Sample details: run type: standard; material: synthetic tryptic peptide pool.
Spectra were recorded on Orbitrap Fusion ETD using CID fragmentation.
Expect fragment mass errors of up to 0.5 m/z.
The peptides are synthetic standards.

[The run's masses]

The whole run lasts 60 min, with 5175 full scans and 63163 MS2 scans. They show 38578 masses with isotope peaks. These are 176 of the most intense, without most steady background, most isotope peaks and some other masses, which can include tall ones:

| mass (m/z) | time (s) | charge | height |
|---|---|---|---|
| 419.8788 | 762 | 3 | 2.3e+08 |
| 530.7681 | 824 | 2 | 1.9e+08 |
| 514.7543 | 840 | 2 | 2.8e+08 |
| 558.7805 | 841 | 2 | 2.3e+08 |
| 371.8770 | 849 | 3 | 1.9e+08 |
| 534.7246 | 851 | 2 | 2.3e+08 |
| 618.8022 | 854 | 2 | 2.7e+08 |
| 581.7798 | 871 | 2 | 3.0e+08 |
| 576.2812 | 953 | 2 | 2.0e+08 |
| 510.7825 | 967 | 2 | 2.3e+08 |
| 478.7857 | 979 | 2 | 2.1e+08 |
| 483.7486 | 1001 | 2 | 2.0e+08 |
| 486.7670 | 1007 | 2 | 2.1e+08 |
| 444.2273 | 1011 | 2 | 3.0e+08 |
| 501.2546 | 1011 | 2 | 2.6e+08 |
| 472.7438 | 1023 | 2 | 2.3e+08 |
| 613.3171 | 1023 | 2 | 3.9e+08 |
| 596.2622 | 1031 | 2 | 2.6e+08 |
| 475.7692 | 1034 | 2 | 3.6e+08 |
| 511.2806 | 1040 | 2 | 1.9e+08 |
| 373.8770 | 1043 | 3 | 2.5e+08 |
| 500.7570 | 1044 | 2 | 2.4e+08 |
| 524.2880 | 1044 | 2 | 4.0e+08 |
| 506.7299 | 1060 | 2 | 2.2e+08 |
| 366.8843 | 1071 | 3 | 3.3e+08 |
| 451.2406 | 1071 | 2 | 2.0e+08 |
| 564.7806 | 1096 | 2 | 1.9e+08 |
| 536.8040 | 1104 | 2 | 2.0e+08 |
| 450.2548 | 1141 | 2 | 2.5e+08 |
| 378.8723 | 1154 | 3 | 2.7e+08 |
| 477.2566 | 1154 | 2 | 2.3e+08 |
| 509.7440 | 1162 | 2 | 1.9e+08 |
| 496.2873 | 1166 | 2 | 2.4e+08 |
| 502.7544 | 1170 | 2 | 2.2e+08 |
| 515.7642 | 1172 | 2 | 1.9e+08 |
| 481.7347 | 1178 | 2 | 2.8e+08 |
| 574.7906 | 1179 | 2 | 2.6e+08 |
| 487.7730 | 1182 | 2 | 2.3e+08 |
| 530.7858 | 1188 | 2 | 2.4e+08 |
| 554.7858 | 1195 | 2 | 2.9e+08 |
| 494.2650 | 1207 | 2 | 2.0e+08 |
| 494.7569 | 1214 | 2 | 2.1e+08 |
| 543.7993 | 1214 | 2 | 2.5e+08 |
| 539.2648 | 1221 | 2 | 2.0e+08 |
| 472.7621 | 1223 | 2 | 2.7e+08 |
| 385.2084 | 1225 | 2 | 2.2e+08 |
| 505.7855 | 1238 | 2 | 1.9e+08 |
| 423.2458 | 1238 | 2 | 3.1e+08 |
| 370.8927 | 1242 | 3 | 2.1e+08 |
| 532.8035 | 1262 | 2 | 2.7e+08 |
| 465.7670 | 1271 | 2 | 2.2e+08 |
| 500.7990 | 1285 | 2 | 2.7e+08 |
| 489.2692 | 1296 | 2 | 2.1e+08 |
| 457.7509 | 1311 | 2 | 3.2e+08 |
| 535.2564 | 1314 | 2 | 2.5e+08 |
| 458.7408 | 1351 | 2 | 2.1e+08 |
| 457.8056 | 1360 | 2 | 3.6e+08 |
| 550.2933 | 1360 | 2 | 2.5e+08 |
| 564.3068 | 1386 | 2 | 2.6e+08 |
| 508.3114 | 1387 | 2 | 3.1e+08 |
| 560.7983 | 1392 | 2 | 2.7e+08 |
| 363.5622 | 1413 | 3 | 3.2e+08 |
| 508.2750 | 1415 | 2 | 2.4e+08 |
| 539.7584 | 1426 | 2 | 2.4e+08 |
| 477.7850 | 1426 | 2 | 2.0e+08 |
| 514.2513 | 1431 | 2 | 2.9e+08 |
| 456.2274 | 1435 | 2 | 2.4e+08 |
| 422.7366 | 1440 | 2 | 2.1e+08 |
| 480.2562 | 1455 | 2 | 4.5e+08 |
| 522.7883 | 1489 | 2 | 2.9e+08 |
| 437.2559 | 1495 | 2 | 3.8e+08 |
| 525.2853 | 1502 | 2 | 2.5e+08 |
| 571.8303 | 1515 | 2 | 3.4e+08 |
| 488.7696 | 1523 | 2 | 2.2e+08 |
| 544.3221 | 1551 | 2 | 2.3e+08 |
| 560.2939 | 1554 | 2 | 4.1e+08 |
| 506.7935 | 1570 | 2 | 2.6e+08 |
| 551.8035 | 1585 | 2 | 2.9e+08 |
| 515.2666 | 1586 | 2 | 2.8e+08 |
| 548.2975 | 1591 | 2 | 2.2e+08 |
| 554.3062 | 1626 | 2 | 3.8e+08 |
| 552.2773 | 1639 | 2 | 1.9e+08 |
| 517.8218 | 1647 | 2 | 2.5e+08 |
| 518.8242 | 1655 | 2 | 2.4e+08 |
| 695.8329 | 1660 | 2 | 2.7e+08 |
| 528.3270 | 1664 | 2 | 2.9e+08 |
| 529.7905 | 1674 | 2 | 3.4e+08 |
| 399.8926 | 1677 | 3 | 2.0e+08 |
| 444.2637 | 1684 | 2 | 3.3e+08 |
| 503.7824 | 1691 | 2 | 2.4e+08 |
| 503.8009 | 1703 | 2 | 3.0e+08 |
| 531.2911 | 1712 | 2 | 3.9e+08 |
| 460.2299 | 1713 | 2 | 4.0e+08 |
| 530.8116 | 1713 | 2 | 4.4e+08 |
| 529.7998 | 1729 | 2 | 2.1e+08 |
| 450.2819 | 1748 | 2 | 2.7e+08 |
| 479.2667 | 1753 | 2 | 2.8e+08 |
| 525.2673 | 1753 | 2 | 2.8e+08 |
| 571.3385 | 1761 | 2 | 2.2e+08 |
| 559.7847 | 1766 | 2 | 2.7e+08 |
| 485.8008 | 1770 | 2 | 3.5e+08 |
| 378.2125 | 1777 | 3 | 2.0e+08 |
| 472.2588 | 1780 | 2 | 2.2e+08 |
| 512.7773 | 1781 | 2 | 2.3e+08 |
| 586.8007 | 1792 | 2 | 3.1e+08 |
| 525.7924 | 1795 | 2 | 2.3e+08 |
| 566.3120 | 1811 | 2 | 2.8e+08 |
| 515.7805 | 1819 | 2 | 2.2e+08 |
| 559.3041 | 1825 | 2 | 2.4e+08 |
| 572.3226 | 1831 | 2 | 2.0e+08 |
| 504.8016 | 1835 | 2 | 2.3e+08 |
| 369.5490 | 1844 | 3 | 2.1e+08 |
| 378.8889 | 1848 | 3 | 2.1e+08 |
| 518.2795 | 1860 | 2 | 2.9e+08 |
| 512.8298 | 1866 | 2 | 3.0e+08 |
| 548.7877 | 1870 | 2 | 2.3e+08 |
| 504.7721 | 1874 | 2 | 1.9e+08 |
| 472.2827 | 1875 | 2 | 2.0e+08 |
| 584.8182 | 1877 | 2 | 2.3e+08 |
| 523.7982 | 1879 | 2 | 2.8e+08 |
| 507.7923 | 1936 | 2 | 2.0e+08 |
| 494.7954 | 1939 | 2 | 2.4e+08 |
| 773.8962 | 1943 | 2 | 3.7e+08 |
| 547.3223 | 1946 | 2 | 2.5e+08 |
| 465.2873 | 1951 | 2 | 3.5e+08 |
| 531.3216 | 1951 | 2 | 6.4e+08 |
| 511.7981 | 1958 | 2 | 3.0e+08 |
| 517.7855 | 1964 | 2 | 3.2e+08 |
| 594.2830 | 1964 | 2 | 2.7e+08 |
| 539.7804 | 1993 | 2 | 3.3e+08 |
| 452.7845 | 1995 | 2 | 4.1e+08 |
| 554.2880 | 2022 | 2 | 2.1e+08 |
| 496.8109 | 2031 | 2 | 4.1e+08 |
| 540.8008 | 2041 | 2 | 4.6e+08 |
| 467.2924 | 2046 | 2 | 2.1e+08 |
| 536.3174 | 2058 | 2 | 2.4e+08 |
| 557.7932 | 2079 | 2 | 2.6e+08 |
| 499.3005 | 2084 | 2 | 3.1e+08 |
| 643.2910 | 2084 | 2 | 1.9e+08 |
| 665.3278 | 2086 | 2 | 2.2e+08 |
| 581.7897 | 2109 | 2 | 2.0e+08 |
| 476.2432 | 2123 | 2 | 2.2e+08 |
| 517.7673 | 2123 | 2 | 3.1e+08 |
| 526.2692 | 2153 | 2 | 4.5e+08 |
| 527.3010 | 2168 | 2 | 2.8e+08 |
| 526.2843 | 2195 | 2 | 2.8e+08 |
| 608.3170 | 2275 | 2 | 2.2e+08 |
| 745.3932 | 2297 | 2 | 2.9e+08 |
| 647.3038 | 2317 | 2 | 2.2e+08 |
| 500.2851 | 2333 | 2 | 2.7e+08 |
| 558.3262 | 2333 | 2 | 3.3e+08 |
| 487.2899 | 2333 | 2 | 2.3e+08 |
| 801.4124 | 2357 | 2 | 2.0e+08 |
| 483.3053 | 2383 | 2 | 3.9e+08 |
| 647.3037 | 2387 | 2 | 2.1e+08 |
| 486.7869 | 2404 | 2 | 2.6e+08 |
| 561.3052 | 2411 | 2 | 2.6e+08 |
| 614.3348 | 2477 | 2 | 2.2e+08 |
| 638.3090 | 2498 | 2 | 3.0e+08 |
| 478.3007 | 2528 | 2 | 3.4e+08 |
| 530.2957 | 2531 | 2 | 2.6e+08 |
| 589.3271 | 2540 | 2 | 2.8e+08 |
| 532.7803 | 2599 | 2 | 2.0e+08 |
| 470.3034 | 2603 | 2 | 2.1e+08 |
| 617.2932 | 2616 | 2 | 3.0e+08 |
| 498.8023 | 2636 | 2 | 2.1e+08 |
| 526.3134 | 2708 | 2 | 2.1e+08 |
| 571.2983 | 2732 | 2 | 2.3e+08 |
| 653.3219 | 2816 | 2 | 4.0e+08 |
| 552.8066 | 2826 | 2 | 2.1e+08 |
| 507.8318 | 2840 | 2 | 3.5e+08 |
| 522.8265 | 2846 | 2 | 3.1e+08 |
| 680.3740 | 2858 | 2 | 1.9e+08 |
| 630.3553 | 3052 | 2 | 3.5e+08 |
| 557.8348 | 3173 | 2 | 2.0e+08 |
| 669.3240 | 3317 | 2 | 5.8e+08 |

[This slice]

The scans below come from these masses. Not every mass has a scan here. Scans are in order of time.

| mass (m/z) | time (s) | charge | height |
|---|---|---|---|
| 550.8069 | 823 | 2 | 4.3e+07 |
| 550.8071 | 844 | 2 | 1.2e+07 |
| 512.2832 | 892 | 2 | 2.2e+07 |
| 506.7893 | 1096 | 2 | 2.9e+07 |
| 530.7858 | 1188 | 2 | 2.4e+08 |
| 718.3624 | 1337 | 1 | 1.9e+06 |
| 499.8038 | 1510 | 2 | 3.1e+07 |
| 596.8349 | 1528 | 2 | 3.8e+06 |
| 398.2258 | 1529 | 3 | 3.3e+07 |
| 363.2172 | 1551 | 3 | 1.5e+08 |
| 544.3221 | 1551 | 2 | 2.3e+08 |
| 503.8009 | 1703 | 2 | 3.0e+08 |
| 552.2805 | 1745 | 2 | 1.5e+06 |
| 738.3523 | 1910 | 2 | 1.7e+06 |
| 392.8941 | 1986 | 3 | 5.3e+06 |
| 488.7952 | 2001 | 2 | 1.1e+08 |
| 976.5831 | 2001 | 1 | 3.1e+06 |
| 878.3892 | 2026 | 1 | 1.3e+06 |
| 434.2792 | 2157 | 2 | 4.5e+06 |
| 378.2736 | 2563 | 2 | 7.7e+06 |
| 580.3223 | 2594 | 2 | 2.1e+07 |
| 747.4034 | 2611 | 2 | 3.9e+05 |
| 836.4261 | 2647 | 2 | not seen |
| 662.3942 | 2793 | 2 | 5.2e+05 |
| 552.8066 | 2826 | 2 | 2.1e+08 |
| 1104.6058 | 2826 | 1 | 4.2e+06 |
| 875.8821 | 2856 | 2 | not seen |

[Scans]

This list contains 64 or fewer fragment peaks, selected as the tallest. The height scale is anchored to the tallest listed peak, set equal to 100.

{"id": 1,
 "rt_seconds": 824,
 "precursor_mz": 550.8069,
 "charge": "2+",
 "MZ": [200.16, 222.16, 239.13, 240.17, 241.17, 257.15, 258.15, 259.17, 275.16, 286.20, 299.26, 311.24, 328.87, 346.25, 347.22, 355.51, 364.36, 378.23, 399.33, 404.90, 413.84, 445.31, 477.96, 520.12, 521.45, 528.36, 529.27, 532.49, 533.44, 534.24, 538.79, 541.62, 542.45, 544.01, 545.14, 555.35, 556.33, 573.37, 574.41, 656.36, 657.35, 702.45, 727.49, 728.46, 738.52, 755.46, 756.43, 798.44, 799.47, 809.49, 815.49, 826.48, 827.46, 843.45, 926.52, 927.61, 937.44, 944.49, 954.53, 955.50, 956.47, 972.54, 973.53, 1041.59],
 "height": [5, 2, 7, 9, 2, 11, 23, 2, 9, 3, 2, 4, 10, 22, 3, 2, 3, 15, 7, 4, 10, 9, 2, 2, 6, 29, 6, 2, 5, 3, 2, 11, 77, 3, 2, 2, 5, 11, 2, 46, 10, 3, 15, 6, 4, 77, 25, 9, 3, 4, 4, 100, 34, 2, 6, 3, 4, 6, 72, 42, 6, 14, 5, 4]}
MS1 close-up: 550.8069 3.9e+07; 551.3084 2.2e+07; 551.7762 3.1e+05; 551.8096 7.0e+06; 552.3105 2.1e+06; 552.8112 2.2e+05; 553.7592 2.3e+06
Annotation: 275.16 y2 +QK | 346.25 y3 +A | 445.31 y4 +V | 573.37 y5 +Q | 702.45 y6 +E | 815.49 y7 +L | 944.49 y8 +E | 286.20 b2 +RE | 399.33 b3 +L | 528.36 b4 +E | 656.36 b5 +Q | 328.87 b5++ | 755.46 b6 +V | 378.23 b6++ | 826.48 b7 +A | 413.84 b7++ | 954.53 b8 +Q | 257.15 y2-H2O | 555.35 y5-H2O | 556.33 y5-NH3 | 738.52 b6-NH3 | 809.49 b7-NH3 | 937.44 b8-NH3 | 727.49 a6 | 258.15 a2 or y2-NH3 | 798.44 y7-NH3 or a7 | 541.62 p-H2O++ | 529.27 b4 M+1 | 574.41 y5 M+1 | 657.35 b5 M+1 | 756.43 b6 M+1 | 827.46 b7 M+1 | 955.50 b8 M+1
Sequence: RELEQVAQK, almost certain, 99%

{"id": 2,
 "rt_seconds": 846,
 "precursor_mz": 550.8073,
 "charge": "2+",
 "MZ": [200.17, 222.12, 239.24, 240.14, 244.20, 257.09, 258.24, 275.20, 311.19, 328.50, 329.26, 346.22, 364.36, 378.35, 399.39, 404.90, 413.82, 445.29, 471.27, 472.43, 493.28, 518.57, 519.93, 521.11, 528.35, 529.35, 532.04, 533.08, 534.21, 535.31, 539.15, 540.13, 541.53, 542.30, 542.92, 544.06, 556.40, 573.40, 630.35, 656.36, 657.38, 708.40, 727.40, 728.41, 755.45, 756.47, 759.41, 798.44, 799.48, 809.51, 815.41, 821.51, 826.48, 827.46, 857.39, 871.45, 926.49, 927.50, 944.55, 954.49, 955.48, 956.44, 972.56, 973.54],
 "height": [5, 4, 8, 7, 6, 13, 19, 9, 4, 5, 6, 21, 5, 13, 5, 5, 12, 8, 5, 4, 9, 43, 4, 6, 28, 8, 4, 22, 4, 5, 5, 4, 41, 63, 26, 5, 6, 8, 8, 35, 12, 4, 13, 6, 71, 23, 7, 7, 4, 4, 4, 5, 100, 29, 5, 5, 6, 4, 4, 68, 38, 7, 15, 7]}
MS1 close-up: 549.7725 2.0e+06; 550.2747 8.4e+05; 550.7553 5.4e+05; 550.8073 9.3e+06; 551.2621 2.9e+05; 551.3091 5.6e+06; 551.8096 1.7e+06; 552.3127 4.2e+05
The same precursor as scan 1 and at about the same time. The peaks in common include scan 1's b7++, b8, y2, y3, y4, y5, y7 and y8.
Annotation: 275.20 y2 +QK | 346.22 y3 +A | 445.29 y4 +V | 573.40 y5 +Q | 815.41 y7 +LE | 944.55 y8 +E | 528.35 b4 | 656.36 b5 +Q | 755.45 b6 +V | 378.35 b6++ | 826.48 b7 +A | 413.82 b7++ | 954.49 b8 +Q | 257.09 y2-H2O | 556.40 y5-NH3 | 809.51 b7-NH3 | 727.40 a6 | 258.24 a2 or y2-NH3 | 541.53 p-H2O++ | 529.35 b4 M+1 | 657.38 b5 M+1 | 756.47 b6 M+1 | 827.46 b7 M+1 | 955.48 b8 M+1
Sequence: RELEQVAQK, almost certain, 99%

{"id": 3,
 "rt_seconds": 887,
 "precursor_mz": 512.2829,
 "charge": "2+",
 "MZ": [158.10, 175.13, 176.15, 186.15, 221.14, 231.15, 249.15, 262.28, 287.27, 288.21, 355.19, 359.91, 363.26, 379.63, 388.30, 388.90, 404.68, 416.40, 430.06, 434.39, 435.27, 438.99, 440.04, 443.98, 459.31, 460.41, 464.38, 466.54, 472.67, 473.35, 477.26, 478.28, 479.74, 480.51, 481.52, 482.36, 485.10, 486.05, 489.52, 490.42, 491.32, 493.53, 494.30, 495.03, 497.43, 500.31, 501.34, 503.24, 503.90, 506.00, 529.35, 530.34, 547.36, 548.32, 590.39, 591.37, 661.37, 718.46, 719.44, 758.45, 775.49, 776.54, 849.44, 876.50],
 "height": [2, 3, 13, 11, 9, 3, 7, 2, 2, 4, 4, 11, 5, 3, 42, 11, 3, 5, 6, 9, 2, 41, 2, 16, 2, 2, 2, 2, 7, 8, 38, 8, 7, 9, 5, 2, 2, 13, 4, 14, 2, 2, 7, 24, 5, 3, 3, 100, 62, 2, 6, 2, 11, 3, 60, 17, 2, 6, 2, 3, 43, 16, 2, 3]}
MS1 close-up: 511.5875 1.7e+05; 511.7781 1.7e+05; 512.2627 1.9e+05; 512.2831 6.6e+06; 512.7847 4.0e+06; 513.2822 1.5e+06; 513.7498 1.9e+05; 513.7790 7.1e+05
Annotation: 175.13 y1 +R | 262.28 y2 +S | 363.26 y3 +T | 477.26 y4 +N | 590.39 y5 +I | 718.46 y6 +K | 359.91 y6++ | 775.49 y7 +G | 388.30 y7++ | 876.50 y8 +T | 438.99 y8++ | 249.15 b2 +FT | 434.39 b4 +GK | 547.36 b5 +I | 661.37 b6 +N | 849.44 b8 +TS | 158.10 y1-NH3 | 459.31 y4-H2O | 758.45 y7-NH3 | 231.15 b2-H2O | 288.21 b3-H2O | 529.35 b5-H2O | 221.14 a2 | 503.24 p-H2O++ | 435.27 b4 M+1 | 478.28 y4 M+1 | 548.32 b5 M+1 | 591.37 y5 M+1 | 719.44 y6 M+1 | 776.54 y7 M+1
Sequence: FTGKINTSR, almost certain, 99%

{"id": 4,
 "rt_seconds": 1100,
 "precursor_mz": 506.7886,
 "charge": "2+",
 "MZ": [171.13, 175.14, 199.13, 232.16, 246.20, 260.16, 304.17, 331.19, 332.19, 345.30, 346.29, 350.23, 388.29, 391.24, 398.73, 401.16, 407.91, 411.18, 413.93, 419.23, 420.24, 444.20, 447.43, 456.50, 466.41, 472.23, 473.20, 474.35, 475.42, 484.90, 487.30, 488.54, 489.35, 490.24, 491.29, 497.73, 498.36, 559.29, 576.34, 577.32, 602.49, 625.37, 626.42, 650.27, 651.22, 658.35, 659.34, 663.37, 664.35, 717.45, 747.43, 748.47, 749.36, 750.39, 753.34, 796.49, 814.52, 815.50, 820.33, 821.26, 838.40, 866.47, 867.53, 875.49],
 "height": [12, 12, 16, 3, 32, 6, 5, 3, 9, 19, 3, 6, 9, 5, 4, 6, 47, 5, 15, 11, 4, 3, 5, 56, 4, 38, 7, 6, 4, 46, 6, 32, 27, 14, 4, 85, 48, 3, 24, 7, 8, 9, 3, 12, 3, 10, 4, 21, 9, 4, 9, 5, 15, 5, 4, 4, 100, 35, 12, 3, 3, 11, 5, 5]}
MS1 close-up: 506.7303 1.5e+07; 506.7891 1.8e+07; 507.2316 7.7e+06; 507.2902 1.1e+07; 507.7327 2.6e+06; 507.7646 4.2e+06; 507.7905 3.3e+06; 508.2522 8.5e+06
Annotation: no assignments
Sequence: no peptide assigned

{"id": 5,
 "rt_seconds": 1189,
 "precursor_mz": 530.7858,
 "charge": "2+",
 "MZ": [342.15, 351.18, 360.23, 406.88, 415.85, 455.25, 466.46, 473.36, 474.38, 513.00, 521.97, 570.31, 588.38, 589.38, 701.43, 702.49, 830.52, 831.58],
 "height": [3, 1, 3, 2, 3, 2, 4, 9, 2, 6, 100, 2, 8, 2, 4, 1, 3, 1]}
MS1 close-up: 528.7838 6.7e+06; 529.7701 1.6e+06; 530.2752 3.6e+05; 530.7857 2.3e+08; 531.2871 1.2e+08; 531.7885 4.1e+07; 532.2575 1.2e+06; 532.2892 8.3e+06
Annotation: 473.36 y4 | 830.52 y7 +ELD | 415.85 y7++ | 466.46 y8++ +T | 406.88 y7-H2O++ | 342.15 b3-H2O | 455.25 b4-H2O | 521.97 p-H2O++ | 474.38 y4 M+1 | 831.58 y7 M+1
Sequence: ETELDIRGK, almost certain, 99%

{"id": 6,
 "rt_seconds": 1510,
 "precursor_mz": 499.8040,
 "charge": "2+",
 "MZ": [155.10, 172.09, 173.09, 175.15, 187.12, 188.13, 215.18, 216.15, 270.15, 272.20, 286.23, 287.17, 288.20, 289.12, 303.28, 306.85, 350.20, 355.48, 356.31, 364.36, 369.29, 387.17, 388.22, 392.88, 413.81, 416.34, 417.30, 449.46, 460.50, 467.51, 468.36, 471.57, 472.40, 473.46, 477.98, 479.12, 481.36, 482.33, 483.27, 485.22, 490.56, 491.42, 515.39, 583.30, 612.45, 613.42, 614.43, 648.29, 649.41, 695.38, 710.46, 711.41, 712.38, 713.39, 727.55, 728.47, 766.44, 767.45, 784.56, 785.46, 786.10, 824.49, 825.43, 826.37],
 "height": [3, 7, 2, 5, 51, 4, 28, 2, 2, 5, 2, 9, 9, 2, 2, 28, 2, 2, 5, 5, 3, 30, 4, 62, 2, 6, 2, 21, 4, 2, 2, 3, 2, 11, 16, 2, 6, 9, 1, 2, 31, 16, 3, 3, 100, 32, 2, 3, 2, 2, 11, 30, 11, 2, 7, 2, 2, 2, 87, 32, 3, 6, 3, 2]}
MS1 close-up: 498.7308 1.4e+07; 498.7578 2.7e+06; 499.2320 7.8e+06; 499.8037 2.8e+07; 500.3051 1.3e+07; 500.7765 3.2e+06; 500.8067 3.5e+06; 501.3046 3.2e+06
Annotation: 175.15 y1 +R | 288.20 y2 +I | 416.34 y3 +K | 515.39 y4 +V | 612.45 y5 +P | 306.85 y5++ | 727.55 y6 +D | 364.36 y6++ | 784.56 y7 +G | 392.88 y7++ | 449.46 y8++ +L | 215.18 b2 +TL | 272.20 b3 +G | 387.17 b4 +D | 583.30 b6 +PV | 711.41 b7 +K | 824.49 b8 +I | 710.46 y6-NH3 | 766.44 y7-H2O | 369.29 b4-H2O | 187.12 a2 | 490.56 p-H2O++ | 388.22 b4 M+1 | 417.30 y3 M+1 | 613.42 y5 M+1 | 712.38 b7 M+1 | 728.47 y6 M+1 | 785.46 y7 M+1 | 825.43 b8 M+1
Sequence: TLGDPVKIR, almost certain, 99%

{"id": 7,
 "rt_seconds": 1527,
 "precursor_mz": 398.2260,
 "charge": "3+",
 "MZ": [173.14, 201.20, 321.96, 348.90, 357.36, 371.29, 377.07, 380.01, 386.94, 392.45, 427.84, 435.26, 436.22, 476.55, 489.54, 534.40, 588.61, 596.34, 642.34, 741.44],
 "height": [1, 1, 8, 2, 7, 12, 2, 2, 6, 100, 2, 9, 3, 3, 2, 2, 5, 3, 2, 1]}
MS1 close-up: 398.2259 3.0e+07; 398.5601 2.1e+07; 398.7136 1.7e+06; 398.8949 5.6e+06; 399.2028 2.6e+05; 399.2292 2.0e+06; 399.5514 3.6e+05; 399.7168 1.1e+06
Annotation: 435.26 y3 +IFR | 534.40 y4 +V | 476.55 y7++ +RNM(ox) | 321.96 y2 or b5-NH3++ | 392.45 p-H2O+++
Sequence: QIRNM(ox)VIFR, almost certain, 99%

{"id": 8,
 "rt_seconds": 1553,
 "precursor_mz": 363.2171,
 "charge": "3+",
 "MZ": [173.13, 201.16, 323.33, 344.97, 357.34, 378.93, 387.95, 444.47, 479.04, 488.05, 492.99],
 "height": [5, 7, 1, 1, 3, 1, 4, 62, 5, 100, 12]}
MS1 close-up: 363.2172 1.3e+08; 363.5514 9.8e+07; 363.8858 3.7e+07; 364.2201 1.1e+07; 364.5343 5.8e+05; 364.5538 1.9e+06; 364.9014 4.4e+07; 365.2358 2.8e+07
Annotation: 387.95 y6++ | 444.47 y7++ +L | 488.05 y8++ +S | 201.16 b2 +IS | 357.34 p-H2O+++
Sequence: ISLEEQLKK, almost certain, 99%

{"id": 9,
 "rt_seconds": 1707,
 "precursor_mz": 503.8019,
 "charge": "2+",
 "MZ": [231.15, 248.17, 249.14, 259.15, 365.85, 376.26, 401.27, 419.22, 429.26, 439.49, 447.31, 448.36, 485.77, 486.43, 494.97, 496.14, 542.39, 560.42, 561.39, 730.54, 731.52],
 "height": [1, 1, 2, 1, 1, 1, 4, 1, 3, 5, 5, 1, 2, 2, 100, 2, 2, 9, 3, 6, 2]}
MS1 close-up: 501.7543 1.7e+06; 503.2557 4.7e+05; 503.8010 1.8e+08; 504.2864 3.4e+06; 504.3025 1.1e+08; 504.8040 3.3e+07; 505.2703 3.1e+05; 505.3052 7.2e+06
Annotation: 248.17 y2 +TK | 376.26 y3 +K | 560.42 y5 +LA | 730.54 y7 +GI | 439.49 y8++ +F | 259.15 b2-H2O | 249.14 a2 | 494.97 p-H2O++ | 561.39 y5 M+1
Sequence: EFGILAKTK, almost certain, 99%

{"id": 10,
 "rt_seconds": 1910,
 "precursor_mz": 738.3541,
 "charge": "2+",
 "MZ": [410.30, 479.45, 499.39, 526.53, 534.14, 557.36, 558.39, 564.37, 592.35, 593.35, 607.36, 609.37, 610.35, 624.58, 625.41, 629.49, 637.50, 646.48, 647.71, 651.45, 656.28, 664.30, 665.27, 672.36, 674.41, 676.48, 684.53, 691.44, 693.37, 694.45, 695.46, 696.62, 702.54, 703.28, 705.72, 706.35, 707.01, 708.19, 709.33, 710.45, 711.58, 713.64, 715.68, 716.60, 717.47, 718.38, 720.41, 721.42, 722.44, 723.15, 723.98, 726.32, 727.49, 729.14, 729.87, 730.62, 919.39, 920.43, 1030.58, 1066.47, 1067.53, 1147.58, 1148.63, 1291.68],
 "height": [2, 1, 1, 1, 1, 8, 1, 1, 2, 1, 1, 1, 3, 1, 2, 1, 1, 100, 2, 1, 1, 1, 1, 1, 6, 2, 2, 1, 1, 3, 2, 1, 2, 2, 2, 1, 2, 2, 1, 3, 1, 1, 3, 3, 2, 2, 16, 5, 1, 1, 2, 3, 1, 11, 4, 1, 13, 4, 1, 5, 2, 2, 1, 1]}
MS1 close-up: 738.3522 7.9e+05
Annotation: 919.39 y8 | 1066.47 y9 +F | 646.48 y12++ +PGA | 557.36 b6 | 703.28 y6-H2O | 729.14 p-H2O++ | 558.39 b6 M+1 | 920.43 y8 M+1 | 1067.53 y9 M+1
Sequence: ALPGAFPTGAC(cam)EER, almost certain, 99%

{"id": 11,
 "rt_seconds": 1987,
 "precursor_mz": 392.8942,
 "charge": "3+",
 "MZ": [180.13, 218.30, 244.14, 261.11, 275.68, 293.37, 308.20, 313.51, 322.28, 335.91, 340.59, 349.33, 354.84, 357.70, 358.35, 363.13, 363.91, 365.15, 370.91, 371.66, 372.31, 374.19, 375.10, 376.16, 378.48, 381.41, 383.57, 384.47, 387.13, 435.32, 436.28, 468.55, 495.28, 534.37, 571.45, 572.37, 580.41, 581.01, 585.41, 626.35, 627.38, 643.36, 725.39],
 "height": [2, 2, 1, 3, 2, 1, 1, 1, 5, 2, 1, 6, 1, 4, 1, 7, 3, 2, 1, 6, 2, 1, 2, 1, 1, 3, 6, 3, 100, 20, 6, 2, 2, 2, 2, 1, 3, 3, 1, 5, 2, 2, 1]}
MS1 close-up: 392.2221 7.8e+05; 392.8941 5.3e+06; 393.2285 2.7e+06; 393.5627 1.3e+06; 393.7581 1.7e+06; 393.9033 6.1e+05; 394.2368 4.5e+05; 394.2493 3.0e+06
Annotation: 435.32 y3 +IFR | 468.55 y7++ | 371.66 b6++ | 626.35 b5-NH3 | 387.13 p-H2O+++ | 436.28 y3 M+1 | 627.38 b5-NH3 M+1
Sequence: QIRNMVIFR, almost certain, 98%

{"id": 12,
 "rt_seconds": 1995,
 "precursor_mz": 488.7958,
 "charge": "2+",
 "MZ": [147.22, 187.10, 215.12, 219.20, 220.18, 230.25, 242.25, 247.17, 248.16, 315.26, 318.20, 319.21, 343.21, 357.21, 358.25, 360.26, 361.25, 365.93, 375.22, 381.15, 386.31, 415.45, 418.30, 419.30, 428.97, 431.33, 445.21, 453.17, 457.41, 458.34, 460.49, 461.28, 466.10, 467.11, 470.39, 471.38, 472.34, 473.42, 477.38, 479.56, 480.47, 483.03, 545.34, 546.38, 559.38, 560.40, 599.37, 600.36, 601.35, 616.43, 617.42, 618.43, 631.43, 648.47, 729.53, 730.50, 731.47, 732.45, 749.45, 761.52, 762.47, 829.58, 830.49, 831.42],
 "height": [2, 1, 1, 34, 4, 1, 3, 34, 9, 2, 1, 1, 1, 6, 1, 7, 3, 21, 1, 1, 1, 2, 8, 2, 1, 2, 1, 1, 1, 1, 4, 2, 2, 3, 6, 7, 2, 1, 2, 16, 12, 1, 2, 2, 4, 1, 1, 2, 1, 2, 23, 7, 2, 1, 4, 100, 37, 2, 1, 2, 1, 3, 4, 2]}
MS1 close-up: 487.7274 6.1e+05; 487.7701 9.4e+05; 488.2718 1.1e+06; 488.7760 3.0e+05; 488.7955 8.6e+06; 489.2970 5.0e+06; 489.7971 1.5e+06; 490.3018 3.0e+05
Annotation: 248.16 y2 +TK | 361.25 y3 +I | 418.30 y4 +G | 617.42 y6 +QA | 730.50 y7 +I | 365.93 y7++ | 829.58 y8 +V | 247.17 b2 +FV | 360.26 b3 +I | 559.38 b5 +QA | 729.53 b7 +GI | 830.49 b8 +T | 470.39 b4-H2O | 219.20 a2 | 479.56 p-H2O++ | 419.30 y4 M+1 | 560.40 b5 M+1 | 618.43 y6 M+1 | 731.47 y7 M+1 | 831.42 b8 M+1
Sequence: FVIQAGITK, almost certain, 99%

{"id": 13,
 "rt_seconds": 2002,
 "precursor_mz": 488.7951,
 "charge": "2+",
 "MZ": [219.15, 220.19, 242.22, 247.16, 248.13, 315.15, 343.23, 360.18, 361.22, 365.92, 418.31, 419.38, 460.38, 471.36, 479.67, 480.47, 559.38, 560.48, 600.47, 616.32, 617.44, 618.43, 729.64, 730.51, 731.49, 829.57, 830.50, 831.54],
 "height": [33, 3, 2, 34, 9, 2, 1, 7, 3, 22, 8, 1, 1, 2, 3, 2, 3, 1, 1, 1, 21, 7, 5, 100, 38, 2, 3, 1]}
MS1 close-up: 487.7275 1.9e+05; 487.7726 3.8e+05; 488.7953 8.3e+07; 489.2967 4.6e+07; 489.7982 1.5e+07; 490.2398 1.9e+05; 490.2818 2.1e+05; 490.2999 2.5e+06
Same precursor as scan 12 and at about the same time. Shared peaks include scan 12's b5, b7, b8, y4, y6, y7, y7++ and y8.
Annotation: 418.31 y4 | 617.44 y6 +QA | 730.51 y7 +I | 365.92 y7++ | 829.57 y8 +V | 247.16 b2 +FV | 360.18 b3 +I | 559.38 b5 +QA | 729.64 b7 +GI | 830.50 b8 +T | 219.15 a2 | 419.38 y4 M+1 | 560.48 b5 M+1 | 618.43 y6 M+1 | 731.49 y7 M+1 | 831.54 b8 M+1
Sequence: FVIQAGITK, almost certain, 99%

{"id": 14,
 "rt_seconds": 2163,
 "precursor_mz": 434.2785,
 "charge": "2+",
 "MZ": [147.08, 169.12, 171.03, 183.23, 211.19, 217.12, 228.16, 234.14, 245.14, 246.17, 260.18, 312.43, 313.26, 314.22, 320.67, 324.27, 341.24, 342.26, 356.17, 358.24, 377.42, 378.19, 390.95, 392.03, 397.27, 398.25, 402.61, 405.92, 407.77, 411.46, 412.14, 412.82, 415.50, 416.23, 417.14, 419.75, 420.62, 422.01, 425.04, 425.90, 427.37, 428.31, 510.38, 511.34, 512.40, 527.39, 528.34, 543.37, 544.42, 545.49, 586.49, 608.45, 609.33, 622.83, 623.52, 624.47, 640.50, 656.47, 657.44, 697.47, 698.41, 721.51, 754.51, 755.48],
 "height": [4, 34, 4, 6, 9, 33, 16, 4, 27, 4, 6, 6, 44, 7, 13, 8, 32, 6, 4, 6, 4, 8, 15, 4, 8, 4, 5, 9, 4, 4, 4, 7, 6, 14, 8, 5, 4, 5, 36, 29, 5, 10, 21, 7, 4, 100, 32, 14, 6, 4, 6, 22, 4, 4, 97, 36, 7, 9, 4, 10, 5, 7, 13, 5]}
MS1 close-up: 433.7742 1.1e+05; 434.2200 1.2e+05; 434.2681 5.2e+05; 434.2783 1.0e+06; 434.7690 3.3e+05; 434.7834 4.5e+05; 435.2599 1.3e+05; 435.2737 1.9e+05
Annotation: 147.08 y1 +K | 260.18 y2 +I | 397.27 y3 +H | 510.38 y4 +L | 623.52 y5 +L | 754.51 y6 +M | 245.14 b2 +LM | 358.24 b3 +L | 608.45 b5 +LH | 721.51 b6 +I | 228.16 b2-NH3 | 217.12 a2 | 425.04 p-H2O++ | 511.34 y4 M+1 | 609.33 b5 M+1 | 624.47 y5 M+1 | 755.48 y6 M+1
Sequence: LMLLHIK, highly likely, 90%

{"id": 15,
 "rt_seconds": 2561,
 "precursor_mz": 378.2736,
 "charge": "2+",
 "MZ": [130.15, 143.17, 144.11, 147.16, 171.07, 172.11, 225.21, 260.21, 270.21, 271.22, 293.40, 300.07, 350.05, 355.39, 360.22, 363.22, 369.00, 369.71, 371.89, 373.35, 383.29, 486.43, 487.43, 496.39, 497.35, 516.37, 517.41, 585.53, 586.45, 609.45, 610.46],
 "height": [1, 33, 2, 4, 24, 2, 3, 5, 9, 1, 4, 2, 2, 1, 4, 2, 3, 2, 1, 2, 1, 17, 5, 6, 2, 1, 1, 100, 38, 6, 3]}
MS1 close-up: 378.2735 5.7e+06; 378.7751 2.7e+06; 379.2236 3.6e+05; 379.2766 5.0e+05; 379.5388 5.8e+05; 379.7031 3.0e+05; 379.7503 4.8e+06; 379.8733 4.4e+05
Annotation: 147.16 y1 +K | 260.21 y2 +L | 373.35 y3 +L | 486.43 y4 +L | 585.53 y5 +V | 293.40 y5++ | 171.07 b2 +LG | 270.21 b3 +V | 383.29 b4 +L | 496.39 b5 +L | 609.45 b6 +L | 143.17 a2 | 487.43 y4 M+1 | 497.35 b5 M+1 | 586.45 y5 M+1 | 610.46 b6 M+1
Sequence: LGVLLLK, about even, 55%; else GIVLLIK, less likely, 20%
The evidence is split between these peptides.

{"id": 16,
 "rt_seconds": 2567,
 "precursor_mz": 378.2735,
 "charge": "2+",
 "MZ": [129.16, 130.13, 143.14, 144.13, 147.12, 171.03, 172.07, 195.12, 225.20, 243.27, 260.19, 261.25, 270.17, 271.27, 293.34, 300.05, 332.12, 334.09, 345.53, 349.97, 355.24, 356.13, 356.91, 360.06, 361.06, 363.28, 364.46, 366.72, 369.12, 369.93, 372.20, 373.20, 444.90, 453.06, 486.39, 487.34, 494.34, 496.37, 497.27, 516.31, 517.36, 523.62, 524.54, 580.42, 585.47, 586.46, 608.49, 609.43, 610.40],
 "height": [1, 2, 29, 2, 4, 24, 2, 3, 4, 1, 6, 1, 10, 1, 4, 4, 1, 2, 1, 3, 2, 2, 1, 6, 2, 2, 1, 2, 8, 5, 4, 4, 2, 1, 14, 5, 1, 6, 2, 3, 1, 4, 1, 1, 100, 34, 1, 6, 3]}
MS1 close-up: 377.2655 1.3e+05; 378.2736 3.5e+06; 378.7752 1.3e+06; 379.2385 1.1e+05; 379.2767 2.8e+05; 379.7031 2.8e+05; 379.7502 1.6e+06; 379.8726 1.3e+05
Annotation: 147.12 y1 +K | 260.19 y2 +L | 373.20 y3 +L | 486.39 y4 +L | 585.47 y5 +V | 293.34 y5++ | 171.03 b2 +LG | 270.17 b3 +V | 496.37 b5 +LL | 609.43 b6 +L | 130.13 y1-NH3 | 143.14 a2 | 487.34 y4 M+1 | 497.27 b5 M+1 | 586.46 y5 M+1 | 610.40 b6 M+1
Sequence: LGVLLLK, about even, 45%; else GIVLLIK, less likely, 25%
The evidence is split between these peptides.

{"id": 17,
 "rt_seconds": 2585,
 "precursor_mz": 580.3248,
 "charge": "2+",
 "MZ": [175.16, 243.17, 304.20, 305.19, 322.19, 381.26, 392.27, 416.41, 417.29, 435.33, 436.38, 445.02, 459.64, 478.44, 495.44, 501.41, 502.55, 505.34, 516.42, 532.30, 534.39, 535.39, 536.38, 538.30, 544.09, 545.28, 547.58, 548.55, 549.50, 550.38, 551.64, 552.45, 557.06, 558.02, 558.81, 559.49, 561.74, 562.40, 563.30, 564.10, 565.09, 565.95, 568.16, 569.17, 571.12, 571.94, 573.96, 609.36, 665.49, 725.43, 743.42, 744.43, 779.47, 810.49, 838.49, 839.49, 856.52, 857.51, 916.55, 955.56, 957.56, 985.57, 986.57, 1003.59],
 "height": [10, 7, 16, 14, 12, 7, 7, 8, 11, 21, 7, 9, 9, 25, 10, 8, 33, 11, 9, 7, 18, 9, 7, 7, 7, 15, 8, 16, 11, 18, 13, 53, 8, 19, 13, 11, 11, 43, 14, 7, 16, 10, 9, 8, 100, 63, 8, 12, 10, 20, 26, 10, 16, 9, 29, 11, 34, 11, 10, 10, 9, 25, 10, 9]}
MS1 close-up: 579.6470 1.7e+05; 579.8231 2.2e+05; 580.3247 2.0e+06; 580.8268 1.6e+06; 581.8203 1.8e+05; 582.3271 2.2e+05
Annotation: 175.16 y1 +R | 322.19 y2 +F | 435.33 y3 +I | 534.39 y4 +V | 665.49 y5 +M | 779.47 y6 +N | 381.26 b3 +(pyro)-QIR | 495.44 b4 +N | 725.43 b6 +MV | 838.49 b7 +I | 985.57 b8 +F | 304.20 y2-H2O | 417.29 y3-H2O | 609.36 b5-NH3 | 810.49 a7 | 957.56 a8 | 571.12 p-H2O++ | 436.38 y3 M+1 | 839.49 b7 M+1 | 986.57 b8 M+1
Sequence: (pyro)-QIRNMVIFR, almost certain, 99%

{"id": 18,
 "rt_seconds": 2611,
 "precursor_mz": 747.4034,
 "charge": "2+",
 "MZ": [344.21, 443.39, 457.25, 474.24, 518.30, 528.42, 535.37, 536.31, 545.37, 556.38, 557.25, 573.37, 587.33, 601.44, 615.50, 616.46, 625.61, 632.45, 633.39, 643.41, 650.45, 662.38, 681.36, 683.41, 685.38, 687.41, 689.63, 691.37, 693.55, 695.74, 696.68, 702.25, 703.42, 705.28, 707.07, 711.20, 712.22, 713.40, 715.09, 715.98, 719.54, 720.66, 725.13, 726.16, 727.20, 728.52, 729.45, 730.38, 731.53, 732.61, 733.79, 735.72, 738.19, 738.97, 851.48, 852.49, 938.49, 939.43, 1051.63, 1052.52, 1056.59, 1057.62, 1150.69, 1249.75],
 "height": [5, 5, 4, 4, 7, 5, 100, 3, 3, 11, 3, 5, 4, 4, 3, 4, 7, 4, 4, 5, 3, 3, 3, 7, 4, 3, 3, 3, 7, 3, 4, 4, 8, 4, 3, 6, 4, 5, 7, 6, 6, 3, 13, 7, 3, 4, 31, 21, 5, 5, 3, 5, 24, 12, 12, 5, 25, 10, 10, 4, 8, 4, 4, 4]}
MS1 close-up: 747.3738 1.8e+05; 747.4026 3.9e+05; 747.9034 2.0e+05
Annotation: 851.48 y7 | 938.49 y8 +S | 1051.63 y9 +L | 1150.69 y10 +V | 1249.75 y11 +V | 344.21 b3 +MIV | 443.39 b4 +V | 556.38 b5 +L | 643.41 b6 +S | 528.42 a5 | 738.19 p-H2O++ | 557.25 b5 M+1 | 852.49 y7 M+1 | 939.43 y8 M+1 | 1052.52 y9 M+1
Sequence: MIVVLSPDYVTEK, highly likely, 90%

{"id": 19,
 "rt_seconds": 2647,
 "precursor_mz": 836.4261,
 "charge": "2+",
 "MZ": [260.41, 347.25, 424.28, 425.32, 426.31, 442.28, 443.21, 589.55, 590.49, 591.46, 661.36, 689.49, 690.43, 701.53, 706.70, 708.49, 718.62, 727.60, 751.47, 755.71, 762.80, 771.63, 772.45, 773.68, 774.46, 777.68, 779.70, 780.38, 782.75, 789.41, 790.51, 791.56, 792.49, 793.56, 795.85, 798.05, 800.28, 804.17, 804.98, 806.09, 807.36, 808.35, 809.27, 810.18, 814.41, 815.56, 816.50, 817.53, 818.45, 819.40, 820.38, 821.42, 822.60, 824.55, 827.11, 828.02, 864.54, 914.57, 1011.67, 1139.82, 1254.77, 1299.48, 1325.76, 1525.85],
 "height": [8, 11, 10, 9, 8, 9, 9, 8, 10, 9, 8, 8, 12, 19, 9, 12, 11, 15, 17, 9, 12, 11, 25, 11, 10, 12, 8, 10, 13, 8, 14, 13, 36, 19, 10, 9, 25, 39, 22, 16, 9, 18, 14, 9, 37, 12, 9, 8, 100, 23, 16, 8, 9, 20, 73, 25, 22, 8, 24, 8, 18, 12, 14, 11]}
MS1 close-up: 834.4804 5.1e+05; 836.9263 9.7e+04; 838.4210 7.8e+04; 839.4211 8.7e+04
Annotation: 260.41 y2 +LK | 701.53 y6 | 864.54 y7 +Y | 1011.67 y8 +F | 1139.82 y9 +Q | 1254.77 y10 +D | 1325.76 y11 +A | 727.60 y12++ +Q | 347.25 b3 +M(ox)AQ | 661.36 b6 +ADQ | 808.35 b7 +F | 1299.48 b11 | 1525.85 b13 +LL | 780.38 a7 | 827.11 p-H2O++
Sequence: M(ox)AQADQFYSQILLK, almost certain, 99%

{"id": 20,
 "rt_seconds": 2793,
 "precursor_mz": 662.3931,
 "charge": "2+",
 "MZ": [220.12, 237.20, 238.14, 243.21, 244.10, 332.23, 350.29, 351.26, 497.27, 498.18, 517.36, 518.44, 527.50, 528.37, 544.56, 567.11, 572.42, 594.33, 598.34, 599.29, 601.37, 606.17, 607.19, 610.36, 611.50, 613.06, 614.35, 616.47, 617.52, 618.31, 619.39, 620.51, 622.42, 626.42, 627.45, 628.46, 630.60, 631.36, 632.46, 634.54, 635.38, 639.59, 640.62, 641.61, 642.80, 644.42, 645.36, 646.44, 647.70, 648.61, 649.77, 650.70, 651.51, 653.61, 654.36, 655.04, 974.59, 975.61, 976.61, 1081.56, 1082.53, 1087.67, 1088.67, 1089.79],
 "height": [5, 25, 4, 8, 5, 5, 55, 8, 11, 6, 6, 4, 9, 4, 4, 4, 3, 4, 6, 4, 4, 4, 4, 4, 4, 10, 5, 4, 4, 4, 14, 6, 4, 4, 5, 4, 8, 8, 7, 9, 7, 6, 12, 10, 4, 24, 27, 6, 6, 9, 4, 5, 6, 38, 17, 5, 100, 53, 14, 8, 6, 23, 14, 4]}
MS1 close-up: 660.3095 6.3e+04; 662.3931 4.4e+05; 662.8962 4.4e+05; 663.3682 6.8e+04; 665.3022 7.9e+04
Annotation: 974.59 y8 | 1087.67 y9 +I | 613.06 y10++ +H | 237.20 b2 +VH | 350.29 b3 +I | 644.42 y5-NH3 | 332.23 b3-H2O | 645.36 b6-H2O | 653.61 p-H2O++ | 351.26 b3 M+1 | 646.44 b6-H2O M+1 | 975.61 y8 M+1 | 1088.67 y9 M+1
Sequence: VHIPESILIFR, less likely, 25%

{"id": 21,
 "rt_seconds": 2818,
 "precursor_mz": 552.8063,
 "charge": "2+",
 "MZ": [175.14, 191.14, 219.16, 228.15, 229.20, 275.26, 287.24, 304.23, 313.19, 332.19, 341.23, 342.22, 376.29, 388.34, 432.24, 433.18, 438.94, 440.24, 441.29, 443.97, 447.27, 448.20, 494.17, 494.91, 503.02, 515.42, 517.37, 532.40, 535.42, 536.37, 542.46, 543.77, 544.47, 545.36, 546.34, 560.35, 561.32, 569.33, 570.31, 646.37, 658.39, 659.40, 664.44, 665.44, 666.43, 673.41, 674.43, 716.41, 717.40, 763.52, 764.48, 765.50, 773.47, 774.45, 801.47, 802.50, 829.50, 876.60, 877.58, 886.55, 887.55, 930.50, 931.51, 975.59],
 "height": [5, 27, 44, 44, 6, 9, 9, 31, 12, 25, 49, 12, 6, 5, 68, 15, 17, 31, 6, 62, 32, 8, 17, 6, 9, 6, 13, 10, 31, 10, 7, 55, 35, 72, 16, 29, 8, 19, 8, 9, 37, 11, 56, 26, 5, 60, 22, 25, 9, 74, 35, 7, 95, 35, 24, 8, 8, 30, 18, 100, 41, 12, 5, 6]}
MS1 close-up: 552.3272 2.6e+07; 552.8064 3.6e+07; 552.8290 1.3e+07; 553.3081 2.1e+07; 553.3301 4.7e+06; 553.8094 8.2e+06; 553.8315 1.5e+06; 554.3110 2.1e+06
Annotation: 175.14 y1 +R | 432.24 y3 +QE | 545.36 y4 +L | 658.39 y5 +L | 773.47 y6 +D | 886.55 y7 +L | 443.97 y7++ | 517.37 y8++ +F | 219.16 b2 +AF | 332.19 b3 +L | 447.27 b4 +D | 560.35 b5 +L | 673.41 b6 +L | 801.47 b7 +Q | 930.50 b8 +E | 287.24 y2-NH3 | 542.46 b5-H2O | 191.14 a2 | 532.40 a5 | 304.23 y2 or a3 | 543.77 p-H2O++ | 433.18 y3 M+1 | 448.20 b4 M+1 | 546.34 y4 M+1 | 561.32 b5 M+1 | 659.40 y5 M+1 | 674.43 b6 M+1 | 774.45 y6 M+1 | 802.50 b7 M+1 | 887.55 y7 M+1 | 931.51 b8 M+1
Sequence: AFLDLLQER, almost certain, 99%

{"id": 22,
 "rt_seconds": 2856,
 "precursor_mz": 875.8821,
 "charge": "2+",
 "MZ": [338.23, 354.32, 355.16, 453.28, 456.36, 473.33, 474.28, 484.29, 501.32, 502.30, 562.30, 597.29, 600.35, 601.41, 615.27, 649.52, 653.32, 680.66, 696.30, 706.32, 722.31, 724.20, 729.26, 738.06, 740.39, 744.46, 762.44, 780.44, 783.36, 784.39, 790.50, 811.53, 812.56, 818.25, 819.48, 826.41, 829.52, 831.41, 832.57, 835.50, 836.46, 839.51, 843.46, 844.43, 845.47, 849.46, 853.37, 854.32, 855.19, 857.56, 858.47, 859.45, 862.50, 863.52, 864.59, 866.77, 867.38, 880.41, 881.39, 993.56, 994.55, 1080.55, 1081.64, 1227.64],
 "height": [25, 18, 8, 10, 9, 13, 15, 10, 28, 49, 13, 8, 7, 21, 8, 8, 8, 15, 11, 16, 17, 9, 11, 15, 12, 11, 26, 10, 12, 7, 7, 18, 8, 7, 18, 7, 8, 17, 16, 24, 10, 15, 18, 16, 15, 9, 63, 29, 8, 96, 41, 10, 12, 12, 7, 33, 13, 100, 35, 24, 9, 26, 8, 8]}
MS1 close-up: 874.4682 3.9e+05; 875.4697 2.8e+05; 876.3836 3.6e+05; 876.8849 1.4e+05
Annotation: 338.23 y2 +YR | 453.28 y3 +D | 696.30 y5 +GW | 783.36 y6 +S | 880.41 y7 +P | 993.56 y8 +L | 1080.55 y9 +S | 1227.64 y10 +F | 738.06 y12++ +SC(cam) | 811.53 y13++ +F | 653.32 b5-H2O | 740.39 b6-H2O | 853.37 b7-H2O | 866.77 p-H2O++ | 784.39 y6 M+1 | 854.32 b7-H2O M+1 | 881.39 y7 M+1 | 994.55 y8 M+1 | 1081.64 y9 M+1
Sequence: EFSC(cam)FSLPSGWDYR, almost certain, 99%

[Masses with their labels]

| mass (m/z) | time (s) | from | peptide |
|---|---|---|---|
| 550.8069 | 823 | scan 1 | RELEQVAQK |
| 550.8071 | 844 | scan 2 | RELEQVAQK |
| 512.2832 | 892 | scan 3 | FTGKINTSR |
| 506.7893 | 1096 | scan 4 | unknown |
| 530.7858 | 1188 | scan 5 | ETELDIRGK |
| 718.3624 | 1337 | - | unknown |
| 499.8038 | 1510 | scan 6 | TLGDPVKIR |
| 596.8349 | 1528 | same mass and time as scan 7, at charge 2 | QIRNM(ox)VIFR |
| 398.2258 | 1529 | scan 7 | QIRNM(ox)VIFR |
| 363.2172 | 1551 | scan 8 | ISLEEQLKK |
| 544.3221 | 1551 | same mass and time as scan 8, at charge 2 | ISLEEQLKK |
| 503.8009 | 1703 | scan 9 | EFGILAKTK |
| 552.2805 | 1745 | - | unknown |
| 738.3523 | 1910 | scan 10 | ALPGAFPTGAC(cam)EER |
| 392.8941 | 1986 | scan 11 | QIRNMVIFR |
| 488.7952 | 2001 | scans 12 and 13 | FVIQAGITK |
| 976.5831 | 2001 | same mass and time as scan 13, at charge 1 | FVIQAGITK |
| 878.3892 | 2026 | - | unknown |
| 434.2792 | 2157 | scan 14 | LMLLHIK |
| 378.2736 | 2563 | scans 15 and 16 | LGVLLLK (uncertain) |
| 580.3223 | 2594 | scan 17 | (pyro)-QIRNMVIFR |
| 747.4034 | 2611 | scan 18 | MIVVLSPDYVTEK |
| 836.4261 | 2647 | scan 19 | M(ox)AQADQFYSQILLK |
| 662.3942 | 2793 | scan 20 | VHIPESILIFR (only a guess) |
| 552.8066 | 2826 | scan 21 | AFLDLLQER |
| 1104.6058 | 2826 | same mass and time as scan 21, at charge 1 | AFLDLLQER |
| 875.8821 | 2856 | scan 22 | EFSC(cam)FSLPSGWDYR |